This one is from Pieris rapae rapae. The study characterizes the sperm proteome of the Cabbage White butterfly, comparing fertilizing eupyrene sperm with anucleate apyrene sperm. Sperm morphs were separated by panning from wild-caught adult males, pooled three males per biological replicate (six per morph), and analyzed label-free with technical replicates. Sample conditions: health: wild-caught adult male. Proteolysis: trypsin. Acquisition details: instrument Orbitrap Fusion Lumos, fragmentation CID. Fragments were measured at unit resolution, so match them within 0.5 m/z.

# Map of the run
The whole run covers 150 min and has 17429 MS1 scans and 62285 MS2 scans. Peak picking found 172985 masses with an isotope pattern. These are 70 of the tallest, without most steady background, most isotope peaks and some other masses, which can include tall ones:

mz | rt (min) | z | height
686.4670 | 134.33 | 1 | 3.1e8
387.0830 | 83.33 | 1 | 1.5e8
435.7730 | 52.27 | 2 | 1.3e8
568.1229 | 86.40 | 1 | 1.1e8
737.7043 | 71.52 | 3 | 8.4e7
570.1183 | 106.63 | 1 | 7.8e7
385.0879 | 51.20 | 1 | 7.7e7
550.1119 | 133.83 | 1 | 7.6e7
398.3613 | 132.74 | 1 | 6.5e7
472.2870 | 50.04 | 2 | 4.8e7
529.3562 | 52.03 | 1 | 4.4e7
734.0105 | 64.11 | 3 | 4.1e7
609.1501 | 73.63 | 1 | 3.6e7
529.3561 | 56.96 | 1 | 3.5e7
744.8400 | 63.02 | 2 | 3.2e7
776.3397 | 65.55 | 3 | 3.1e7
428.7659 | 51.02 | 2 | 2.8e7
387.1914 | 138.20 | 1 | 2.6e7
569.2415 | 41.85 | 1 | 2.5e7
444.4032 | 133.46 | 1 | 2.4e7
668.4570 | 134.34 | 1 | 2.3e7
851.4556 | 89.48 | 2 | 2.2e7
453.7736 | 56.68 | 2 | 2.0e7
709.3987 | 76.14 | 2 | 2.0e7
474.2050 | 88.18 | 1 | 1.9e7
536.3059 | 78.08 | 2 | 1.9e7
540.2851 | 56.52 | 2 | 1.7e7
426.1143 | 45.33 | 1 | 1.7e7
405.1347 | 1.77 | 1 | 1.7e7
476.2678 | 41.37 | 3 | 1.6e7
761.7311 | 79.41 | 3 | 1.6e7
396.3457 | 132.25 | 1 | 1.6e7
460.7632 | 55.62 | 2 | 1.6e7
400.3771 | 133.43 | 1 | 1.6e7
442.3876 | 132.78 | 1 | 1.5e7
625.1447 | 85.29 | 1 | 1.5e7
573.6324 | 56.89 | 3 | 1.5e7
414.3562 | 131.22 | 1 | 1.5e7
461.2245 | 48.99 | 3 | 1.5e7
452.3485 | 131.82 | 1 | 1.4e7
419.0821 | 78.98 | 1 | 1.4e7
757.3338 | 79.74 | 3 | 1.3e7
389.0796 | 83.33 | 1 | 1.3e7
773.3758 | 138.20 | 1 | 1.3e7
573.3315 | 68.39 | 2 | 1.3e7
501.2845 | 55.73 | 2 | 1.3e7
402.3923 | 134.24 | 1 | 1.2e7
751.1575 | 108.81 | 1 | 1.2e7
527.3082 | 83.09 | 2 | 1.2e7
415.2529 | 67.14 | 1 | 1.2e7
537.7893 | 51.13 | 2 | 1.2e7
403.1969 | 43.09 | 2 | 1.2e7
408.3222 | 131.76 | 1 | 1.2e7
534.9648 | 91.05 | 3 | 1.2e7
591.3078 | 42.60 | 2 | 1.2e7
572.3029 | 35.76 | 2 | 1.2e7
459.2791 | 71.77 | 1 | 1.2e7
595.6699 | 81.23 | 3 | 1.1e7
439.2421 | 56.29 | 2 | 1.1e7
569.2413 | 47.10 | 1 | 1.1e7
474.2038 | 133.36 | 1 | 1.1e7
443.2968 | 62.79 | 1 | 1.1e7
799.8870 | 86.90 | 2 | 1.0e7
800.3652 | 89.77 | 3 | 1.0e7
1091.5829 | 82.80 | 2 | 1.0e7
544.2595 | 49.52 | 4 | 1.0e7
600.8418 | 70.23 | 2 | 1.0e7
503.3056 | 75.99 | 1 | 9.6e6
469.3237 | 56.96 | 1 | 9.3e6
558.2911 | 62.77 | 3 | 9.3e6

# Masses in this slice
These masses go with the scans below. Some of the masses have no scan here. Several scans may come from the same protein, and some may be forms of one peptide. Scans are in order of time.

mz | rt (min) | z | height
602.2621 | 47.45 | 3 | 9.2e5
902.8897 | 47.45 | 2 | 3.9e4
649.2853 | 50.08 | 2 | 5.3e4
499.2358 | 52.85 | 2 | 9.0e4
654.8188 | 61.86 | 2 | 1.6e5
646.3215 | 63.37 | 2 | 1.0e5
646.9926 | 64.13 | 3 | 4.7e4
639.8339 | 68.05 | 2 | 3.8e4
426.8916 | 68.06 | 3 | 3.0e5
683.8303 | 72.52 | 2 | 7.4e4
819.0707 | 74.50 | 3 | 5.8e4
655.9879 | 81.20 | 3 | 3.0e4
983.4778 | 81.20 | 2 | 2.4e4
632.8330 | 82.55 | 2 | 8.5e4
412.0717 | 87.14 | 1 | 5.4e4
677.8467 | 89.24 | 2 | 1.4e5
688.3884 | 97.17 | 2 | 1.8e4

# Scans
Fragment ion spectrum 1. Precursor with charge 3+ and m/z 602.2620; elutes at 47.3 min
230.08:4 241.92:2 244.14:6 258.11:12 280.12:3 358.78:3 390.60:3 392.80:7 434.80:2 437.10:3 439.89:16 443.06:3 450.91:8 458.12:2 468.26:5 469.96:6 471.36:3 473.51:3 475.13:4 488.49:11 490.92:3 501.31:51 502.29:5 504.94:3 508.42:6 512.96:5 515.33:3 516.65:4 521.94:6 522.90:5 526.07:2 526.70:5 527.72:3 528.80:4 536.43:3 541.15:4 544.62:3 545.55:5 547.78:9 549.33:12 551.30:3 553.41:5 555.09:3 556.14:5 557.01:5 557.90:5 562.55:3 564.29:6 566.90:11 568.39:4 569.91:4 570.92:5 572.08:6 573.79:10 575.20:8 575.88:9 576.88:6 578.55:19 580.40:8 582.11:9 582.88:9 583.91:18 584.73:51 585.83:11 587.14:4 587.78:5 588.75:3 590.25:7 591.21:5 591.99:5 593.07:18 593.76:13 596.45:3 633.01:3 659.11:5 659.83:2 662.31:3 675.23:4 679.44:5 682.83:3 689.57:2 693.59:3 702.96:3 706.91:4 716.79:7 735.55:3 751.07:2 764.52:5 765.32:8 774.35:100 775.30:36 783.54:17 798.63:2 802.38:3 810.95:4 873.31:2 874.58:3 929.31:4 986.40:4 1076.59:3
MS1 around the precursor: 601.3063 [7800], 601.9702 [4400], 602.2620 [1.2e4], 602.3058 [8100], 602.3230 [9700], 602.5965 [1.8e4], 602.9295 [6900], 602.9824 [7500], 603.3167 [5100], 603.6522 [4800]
Candidates:
- AWDDTQSHLQC(+57.02)C(+57.02)GVK	95%
Ions assigned:
mz,ion
258.11,b2
439.89,y11(3+)
501.31,y8(2+)
578.55,y14(3+)
774.35,y13(2+)

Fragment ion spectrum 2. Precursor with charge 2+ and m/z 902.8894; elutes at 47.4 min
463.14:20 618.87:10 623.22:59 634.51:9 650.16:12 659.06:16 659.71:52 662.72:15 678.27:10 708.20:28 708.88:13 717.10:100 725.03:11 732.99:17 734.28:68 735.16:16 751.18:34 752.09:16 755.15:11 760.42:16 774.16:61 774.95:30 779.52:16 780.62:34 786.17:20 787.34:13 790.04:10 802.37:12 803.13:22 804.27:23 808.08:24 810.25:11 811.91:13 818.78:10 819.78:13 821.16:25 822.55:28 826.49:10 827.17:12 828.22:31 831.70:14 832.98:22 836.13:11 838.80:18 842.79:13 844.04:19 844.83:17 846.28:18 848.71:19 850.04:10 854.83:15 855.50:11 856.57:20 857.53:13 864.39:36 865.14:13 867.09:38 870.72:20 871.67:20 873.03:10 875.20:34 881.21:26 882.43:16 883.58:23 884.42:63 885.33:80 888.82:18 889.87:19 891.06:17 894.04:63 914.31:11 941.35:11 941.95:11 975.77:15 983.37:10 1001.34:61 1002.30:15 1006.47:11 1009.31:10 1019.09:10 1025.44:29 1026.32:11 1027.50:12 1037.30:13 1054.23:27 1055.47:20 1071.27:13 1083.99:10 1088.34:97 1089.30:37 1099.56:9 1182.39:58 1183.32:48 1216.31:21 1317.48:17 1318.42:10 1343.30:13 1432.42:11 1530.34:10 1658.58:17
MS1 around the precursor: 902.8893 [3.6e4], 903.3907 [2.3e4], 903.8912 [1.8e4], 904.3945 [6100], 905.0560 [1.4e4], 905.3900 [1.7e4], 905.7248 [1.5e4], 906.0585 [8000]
Candidates:
- AWDDTQSHLQC(+57.02)C(+57.02)GVK	99%
Ions assigned:
mz,ion
463.14,y4
623.22,y5
659.71,y11(2+)
717.10,b6
751.18,y6
752.09,y6+i
774.16,y13(2+)
786.17,b7-H2O
787.34,b7-H2O+i
804.27,b7
864.39,y7
894.04,p-H2O(2+)
941.35,b8
1001.34,y8
1002.30,y8+i
1037.30,b9-NH3
1088.34,y9
1089.30,y9+i
1182.39,b10
1183.32,b10+i
1216.31,y10
1317.48,y11
1318.42,y11+i
1432.42,y12
1658.58,b14

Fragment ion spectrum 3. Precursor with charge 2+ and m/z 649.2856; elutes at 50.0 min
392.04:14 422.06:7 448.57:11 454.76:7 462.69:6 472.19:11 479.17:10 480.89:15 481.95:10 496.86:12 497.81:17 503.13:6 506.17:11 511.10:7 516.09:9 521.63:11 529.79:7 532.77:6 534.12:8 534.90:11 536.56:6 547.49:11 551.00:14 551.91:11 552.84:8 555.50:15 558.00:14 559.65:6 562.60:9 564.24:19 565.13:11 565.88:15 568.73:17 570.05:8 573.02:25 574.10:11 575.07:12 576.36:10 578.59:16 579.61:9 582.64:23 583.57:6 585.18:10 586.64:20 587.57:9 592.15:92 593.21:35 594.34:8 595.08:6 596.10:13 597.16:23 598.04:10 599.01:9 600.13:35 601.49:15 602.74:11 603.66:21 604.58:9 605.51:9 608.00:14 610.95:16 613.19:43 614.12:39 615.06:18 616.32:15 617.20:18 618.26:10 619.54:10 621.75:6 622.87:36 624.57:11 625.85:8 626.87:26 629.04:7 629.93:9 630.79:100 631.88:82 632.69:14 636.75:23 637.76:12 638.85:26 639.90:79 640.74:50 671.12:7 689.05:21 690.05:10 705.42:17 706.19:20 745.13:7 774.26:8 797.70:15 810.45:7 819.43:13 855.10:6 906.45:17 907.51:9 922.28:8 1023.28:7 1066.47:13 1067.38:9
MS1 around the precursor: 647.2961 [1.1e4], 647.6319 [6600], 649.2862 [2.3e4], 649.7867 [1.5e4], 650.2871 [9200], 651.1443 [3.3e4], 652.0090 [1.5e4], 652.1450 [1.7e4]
Candidates:
- C(+57.02)AC(+57.02)SNIPFGGSK	90%
Ions assigned:
mz,ion
392.04,b3
479.17,b4
575.07,b5-H2O
592.15,y6
639.90,p-H2O(2+)
705.42,y7
706.19,b6
819.43,y8
906.45,y9
907.51,y9+i
922.28,a8
1066.47,y10
1067.38,y10+i

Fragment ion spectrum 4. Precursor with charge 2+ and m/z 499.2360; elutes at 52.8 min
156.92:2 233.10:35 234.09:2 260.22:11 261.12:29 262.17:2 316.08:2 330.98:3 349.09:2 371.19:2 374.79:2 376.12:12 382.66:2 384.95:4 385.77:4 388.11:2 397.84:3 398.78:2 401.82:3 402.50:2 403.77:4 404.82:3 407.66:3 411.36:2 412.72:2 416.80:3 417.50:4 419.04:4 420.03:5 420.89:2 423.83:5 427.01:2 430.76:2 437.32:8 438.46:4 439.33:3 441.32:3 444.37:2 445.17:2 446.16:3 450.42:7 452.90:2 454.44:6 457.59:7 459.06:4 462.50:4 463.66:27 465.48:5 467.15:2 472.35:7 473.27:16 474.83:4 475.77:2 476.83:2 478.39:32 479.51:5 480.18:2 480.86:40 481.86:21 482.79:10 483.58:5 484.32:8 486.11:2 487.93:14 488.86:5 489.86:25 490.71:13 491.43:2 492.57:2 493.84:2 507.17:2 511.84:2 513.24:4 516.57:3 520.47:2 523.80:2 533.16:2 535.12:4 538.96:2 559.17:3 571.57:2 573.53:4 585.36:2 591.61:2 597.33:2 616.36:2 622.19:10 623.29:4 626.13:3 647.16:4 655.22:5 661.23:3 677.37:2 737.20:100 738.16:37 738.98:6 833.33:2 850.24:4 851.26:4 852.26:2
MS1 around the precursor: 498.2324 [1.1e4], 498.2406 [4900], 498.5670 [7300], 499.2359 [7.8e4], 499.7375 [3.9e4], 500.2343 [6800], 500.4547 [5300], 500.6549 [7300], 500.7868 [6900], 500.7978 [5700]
Candidates:
- FLDSC(+57.02)DIK	99%
Ions assigned:
mz,ion
233.10,a2
260.22,y2
261.12,b2
376.12,b3
535.12,y4
622.19,y5
737.20,y6

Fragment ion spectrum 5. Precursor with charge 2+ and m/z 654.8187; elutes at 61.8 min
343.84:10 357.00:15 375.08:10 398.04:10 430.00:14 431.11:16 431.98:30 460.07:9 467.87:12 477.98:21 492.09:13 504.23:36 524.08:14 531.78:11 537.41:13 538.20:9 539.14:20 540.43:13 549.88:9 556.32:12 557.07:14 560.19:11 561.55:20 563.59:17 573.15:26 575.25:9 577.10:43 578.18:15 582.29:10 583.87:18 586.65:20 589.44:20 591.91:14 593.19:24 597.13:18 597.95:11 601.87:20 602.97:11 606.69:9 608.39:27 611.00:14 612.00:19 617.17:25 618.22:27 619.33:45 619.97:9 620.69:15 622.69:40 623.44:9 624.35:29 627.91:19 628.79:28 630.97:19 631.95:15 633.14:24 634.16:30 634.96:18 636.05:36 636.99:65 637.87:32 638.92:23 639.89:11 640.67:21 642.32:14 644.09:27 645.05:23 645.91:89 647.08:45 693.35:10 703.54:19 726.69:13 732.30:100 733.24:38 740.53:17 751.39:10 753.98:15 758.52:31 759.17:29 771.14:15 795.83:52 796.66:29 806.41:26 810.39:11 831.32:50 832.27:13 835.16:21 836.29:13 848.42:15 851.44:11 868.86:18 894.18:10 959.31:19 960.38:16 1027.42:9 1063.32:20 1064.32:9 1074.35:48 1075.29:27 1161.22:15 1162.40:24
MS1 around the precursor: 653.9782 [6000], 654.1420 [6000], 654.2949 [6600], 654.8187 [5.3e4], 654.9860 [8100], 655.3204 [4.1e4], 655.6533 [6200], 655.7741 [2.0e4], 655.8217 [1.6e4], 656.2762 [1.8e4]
Candidates:
- FSDQVDLEEVK	99%
Ions assigned:
mz,ion
375.08,y3
460.07,b4-H2O
504.23,y4
577.10,b5
578.18,b5+i
617.17,y5
645.91,p-H2O(2+)
732.30,y6
733.24,y6+i
831.32,y7
832.27,y7+i
959.31,y8
1063.32,b9
1064.32,b9+i
1074.35,y9
1075.29,y9+i
1162.40,b10

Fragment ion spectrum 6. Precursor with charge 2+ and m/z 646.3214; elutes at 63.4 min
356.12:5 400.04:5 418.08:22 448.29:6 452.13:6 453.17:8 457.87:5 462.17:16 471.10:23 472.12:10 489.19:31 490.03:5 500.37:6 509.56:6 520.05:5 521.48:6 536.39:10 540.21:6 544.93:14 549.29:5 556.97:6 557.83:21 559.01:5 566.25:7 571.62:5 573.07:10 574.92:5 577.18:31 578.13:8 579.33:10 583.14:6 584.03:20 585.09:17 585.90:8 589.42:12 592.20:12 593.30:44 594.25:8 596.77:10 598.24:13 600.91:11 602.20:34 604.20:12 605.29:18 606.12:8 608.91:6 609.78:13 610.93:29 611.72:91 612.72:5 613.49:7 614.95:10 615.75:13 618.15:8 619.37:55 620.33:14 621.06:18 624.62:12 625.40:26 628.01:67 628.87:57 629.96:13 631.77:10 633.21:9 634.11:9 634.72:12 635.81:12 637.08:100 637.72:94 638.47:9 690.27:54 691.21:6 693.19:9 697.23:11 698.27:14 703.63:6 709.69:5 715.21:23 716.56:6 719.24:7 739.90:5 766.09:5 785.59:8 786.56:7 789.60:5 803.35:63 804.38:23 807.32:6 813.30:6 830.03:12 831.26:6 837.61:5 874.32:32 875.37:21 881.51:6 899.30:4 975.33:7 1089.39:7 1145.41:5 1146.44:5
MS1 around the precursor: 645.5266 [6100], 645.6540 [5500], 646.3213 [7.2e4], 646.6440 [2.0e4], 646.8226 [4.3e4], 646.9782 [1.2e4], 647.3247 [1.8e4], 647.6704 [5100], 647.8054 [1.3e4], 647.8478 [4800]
Candidates:
- DSNTALLDSVEK	99%
Ions assigned:
mz,ion
400.04,b4-H2O
418.08,b4
462.17,y4
471.10,b5-H2O
489.19,b5
490.03,b5+i
577.18,y5
578.13,y5+i
602.20,b6
637.08,p-H2O(2+)
690.27,y6
691.21,y6+i
697.23,b7-H2O
698.27,b7-NH3
715.21,b7
803.35,y7
804.38,y7+i
813.30,b8-NH3
874.32,y8
875.37,y8+i
899.30,b9-H2O
1145.41,b11
1146.44,b11+i

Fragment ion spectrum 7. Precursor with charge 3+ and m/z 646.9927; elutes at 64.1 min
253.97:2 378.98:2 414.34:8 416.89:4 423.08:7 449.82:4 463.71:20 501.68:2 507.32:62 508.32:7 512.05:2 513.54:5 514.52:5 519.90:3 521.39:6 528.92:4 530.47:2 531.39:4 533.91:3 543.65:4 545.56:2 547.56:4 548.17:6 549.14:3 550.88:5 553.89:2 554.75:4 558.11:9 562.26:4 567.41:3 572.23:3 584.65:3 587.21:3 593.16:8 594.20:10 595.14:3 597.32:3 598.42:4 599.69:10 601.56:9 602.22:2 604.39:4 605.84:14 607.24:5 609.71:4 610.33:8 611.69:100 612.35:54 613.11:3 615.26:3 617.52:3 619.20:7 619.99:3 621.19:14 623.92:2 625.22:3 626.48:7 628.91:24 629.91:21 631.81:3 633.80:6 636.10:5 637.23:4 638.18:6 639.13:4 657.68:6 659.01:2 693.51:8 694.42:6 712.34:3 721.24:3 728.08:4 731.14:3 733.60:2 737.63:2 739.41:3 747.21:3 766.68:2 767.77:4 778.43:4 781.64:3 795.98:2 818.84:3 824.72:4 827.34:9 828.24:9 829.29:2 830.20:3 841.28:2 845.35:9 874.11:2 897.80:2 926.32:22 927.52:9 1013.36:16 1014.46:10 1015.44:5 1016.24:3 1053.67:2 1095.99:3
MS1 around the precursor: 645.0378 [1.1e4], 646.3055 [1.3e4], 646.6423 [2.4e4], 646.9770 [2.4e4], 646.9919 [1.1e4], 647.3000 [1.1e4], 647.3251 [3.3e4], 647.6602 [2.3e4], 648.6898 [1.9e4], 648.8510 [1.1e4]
Candidates:
- HYIGAGIDVPAPDVNTSGR	99%
Ions assigned:
mz,ion
414.34,b8(2+) or b3
463.71,b9(2+)
507.32,y10(2+)
712.34,b7
827.34,b8
845.35,y8
926.32,b9
927.52,b9+i
1013.36,y10
1014.46,y10+i

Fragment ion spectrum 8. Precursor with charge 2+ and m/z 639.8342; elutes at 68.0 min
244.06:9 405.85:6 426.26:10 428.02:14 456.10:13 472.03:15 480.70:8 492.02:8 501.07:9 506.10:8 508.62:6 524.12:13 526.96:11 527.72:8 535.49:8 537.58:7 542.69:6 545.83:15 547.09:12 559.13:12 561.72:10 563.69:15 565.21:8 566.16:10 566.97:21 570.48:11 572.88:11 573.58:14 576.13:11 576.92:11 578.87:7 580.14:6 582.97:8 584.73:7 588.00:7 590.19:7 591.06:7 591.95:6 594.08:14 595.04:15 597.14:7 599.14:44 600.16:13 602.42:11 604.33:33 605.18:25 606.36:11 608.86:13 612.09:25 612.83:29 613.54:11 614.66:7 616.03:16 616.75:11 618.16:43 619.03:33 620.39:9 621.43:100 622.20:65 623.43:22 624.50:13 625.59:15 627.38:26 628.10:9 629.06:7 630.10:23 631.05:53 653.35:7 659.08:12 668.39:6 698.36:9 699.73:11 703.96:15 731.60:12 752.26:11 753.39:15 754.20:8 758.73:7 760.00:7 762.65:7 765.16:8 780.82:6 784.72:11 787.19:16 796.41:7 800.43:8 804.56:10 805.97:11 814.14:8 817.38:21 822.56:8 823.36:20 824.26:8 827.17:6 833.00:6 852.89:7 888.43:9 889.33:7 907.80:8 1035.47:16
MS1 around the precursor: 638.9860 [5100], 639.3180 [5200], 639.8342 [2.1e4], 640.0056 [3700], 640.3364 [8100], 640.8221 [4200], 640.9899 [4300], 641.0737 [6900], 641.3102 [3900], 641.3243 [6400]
Candidates:
- FGGGHAIFTFPK	99%
Ions assigned:
mz,ion
244.06,y2 or b3-H2O
456.10,b5
480.70,y8(2+)
492.02,y4
631.05,p-H2O(2+)
752.26,y6
787.19,b8
823.36,y7
824.26,y7+i
888.43,b9
1035.47,b10

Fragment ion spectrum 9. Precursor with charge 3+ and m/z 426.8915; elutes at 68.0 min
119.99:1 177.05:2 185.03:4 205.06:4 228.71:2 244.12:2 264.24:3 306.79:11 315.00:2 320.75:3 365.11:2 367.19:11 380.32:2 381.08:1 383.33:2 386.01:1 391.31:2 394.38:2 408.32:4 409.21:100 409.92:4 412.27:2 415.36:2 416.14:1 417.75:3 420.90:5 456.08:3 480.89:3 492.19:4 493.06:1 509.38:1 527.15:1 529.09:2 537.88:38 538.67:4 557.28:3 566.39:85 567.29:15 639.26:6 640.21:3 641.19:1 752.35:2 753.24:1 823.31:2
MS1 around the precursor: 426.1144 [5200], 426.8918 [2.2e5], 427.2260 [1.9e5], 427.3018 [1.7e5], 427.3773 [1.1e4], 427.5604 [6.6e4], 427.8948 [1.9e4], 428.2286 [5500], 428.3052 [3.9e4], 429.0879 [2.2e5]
The same neutral mass as scan 8, at another charge and at about the same time. Shared peaks include that scan's b5, y4, y6 and y8(2+).
Candidates:
- FGGGHAIFTFPK	99%
Ions assigned:
mz,ion
205.06,b2
228.71,b5(2+)
264.24,b6(2+)
412.27,y7(2+)
456.08,b5
480.89,y8(2+)
492.19,y4
493.06,y4+i
527.15,b6
537.88,y10(2+)
557.28,y11-H2O(2+)
566.39,y11(2+)
639.26,y5
752.35,y6
753.24,y6+i

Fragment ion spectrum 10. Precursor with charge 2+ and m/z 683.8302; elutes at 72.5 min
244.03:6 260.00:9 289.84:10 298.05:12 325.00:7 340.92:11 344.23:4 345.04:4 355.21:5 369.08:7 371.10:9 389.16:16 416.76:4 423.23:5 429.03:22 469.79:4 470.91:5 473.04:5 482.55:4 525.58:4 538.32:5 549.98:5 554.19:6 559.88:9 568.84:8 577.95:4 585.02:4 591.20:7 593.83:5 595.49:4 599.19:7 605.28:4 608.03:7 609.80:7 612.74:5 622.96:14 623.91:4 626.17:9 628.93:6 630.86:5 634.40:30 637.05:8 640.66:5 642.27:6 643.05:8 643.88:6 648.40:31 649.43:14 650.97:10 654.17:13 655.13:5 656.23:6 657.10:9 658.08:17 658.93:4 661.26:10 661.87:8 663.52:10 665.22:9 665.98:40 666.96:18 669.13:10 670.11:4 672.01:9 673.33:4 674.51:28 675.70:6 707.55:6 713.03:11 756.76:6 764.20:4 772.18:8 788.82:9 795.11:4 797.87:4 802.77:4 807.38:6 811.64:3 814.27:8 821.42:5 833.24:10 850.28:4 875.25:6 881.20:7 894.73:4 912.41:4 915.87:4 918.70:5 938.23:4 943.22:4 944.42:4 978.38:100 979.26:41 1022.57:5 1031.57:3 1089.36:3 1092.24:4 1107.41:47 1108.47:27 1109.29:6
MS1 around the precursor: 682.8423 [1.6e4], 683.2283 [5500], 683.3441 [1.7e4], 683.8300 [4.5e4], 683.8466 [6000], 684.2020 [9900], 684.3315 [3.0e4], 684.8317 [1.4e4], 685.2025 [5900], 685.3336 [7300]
Candidates:
- VC(+57.02)EPSLEEYLK	70%
Ions assigned:
mz,ion
260.00,b2 or y2
371.10,b3-H2O
423.23,y3
634.40,y10(2+)
944.42,b8
978.38,y8
979.26,y8+i
1107.41,y9
1108.47,y9+i

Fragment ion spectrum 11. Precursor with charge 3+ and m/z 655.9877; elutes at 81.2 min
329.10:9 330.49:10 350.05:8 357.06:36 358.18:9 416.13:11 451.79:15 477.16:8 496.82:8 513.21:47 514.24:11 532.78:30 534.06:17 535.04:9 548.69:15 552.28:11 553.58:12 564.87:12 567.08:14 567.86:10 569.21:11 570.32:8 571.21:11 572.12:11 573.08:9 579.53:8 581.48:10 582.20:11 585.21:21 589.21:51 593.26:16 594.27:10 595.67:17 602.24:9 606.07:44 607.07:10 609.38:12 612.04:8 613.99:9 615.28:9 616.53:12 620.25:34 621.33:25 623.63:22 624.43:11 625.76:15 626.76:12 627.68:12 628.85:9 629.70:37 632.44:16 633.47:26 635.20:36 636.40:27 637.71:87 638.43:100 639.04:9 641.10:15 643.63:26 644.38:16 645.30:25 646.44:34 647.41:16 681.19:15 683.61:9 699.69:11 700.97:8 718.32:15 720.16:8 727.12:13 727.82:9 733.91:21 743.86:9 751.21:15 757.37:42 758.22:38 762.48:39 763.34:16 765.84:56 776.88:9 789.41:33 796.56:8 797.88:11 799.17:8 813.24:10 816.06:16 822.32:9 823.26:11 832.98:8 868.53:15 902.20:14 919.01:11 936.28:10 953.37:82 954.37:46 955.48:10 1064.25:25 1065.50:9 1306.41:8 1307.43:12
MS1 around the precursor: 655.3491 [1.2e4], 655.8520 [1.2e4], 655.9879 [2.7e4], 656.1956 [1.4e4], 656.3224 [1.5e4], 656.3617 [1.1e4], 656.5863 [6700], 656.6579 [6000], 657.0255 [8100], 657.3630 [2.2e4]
Candidates:
- VMGSC(+57.02)NSSLQLEFPLQR	90%
Ions assigned:
mz,ion
357.06,b4-H2O
358.18,b4-H2O+i
416.13,y3
513.21,y4
514.24,y4+i
532.78,b10(2+)
589.21,b11(2+)
789.41,y6
796.56,y13(2+)
823.26,b8
868.53,y15(2+)
936.28,b9
1064.25,b10
1306.41,b12

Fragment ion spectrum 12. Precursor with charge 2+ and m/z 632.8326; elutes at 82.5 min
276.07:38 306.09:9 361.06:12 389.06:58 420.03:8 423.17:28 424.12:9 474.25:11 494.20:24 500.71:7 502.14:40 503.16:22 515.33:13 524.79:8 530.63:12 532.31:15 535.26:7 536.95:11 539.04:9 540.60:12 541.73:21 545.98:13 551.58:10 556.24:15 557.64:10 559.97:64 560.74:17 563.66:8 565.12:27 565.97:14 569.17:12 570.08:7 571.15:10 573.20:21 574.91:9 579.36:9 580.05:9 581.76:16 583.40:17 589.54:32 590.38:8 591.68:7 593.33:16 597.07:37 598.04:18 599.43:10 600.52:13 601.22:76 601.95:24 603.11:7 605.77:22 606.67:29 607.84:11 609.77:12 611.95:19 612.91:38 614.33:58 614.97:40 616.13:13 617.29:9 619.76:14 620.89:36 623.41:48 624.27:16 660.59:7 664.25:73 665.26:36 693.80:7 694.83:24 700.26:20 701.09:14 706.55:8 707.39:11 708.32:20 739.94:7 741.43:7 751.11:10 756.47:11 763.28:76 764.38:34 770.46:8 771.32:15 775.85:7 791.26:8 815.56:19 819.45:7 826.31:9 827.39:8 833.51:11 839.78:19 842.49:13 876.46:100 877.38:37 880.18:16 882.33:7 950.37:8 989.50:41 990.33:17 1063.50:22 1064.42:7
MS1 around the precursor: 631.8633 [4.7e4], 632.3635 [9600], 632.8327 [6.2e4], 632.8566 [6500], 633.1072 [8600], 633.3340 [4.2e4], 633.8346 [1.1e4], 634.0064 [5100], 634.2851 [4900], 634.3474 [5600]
Candidates:
- C(+57.02)DILVVAAFEK	99%
Ions assigned:
mz,ion
276.07,y2
361.06,a3
389.06,b3
423.17,y3
424.12,y3+i
494.20,y4
502.14,b4
601.22,b5
623.41,p-H2O(2+)
664.25,y6
665.26,y6+i
700.26,b6
763.28,y7
764.38,y7+i
771.32,b7
876.46,y8
877.38,y8+i
989.50,y9
990.33,y9+i

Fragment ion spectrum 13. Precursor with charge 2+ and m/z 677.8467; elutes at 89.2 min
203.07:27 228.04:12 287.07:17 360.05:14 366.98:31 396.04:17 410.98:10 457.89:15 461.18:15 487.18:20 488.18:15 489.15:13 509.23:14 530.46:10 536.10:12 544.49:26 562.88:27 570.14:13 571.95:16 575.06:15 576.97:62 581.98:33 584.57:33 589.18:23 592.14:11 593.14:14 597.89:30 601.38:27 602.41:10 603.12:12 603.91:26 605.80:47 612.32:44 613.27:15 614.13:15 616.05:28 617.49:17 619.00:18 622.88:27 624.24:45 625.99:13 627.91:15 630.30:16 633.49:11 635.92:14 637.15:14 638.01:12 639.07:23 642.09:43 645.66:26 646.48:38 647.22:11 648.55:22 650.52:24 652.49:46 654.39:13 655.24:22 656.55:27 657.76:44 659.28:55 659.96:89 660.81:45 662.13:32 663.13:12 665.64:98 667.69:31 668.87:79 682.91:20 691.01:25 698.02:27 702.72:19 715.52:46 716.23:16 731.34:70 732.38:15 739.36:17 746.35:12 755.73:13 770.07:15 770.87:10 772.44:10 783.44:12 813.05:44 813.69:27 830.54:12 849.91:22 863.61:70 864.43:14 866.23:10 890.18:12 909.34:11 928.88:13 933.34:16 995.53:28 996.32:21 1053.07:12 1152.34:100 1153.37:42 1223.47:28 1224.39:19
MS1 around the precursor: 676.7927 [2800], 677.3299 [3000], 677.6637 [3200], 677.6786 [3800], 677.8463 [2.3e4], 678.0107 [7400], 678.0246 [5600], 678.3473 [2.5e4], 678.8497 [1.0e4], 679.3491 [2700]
Candidates:
- IFVTYDEQGVAI	99%
Ions assigned:
mz,ion
203.07,y2
360.05,b3
461.18,b4
487.18,y5
624.24,b5
668.87,p-H2O(2+)
731.34,y7
732.38,y7+i
739.36,b6
995.53,y9
1152.34,b10
1153.37,b10+i
1223.47,b11
1224.39,b11+i

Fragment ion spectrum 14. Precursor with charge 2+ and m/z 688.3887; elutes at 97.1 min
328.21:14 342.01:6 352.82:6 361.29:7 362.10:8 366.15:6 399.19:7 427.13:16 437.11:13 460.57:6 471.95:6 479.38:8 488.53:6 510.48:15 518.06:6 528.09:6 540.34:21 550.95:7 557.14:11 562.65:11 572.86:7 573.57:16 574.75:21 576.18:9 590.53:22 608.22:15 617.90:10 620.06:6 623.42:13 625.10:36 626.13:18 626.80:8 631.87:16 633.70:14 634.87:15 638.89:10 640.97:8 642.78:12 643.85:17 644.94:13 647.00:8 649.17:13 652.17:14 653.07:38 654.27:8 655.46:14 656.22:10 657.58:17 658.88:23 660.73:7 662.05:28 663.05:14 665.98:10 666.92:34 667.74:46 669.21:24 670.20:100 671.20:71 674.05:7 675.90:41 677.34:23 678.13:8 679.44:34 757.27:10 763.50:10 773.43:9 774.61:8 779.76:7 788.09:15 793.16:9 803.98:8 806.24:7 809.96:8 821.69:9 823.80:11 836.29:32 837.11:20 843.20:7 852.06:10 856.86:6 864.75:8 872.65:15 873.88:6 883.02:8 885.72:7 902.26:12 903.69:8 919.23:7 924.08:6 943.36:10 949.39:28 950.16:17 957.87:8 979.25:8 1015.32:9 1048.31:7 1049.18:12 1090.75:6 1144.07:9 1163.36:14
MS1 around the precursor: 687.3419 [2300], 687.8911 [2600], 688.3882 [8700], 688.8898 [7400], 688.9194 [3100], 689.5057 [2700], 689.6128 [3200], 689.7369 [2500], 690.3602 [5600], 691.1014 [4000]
Candidates:
- VIDVIFTNIWR	99%
Ions assigned:
mz,ion
328.21,b3
361.29,y2
399.19,a4
427.13,b4
540.34,b5
638.89,y10(2+)
669.21,b6-H2O
679.44,p-H2O(2+)
836.29,y6
837.11,y6+i
902.26,b8
949.39,y7
1015.32,b9
1163.36,y9

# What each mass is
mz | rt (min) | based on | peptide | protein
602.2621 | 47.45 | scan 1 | AWDDTQSHLQC(+57.02)C(+57.02)GVK | Tetraspanin (A0A9P0XI88)
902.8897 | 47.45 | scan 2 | AWDDTQSHLQC(+57.02)C(+57.02)GVK | Tetraspanin (A0A9P0XI88)
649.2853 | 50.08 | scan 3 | C(+57.02)AC(+57.02)SNIPFGGSK | Glutamate dehydrogenase (A0A9P0T0M7)
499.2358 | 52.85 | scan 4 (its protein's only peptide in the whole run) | FLDSC(+57.02)DIK | Uncharacterized protein (A0A9P0TN60) (rests on one peptide)
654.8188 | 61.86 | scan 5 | FSDQVDLEEVK | Glutamate dehydrogenase (A0A9P0T0M7)
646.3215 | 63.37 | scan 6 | DSNTALLDSVEK | Glutamate dehydrogenase (A0A9P0T0M7)
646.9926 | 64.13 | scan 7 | HYIGAGIDVPAPDVNTSGR | Glutamate dehydrogenase (A0A9P0T0M7)
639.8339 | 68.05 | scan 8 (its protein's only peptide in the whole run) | FGGGHAIFTFPK | FAD/NAD(P)-binding domain-containing protein (A0A821TG28) (rests on one peptide)
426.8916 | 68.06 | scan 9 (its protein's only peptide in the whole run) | FGGGHAIFTFPK | FAD/NAD(P)-binding domain-containing protein (A0A821TG28) (rests on one peptide)
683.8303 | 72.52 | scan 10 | VC(+57.02)EPSLEEYLK (uncertain) | Glutamate dehydrogenase (A0A9P0T0M7), if the peptide is right
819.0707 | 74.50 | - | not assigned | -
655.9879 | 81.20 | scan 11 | VMGSC(+57.02)NSSLQLEFPLQR | Glutamate dehydrogenase (A0A9P0T0M7)
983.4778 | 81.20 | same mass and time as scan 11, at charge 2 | VMGSC(+57.02)NSSLQLEFPLQR | Glutamate dehydrogenase (A0A9P0T0M7)
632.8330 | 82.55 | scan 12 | C(+57.02)DILVVAAFEK | Glutamate dehydrogenase (A0A9P0T0M7)
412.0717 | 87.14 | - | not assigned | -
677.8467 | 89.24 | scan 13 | IFVTYDEQGVAI | Glutamate dehydrogenase (A0A9P0T0M7)
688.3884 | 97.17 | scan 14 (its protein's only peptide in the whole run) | VIDVIFTNIWR | Peptidase M14 domain-containing protein (A0A821PPF6) (rests on one peptide)

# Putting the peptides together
- Scans 3, 5, 6, 7, 11, 12 and 13: 7 peptides of Glutamate dehydrogenase (PIBRA_LOCUS2377, A0A9P0T0M7, Pieris brassicae). These scans cover residues 89-105, 133-143, 153-164, 194-212, 358-368, 443-454 and 524-535 of its 535 residues. Scan 10 may belong here too.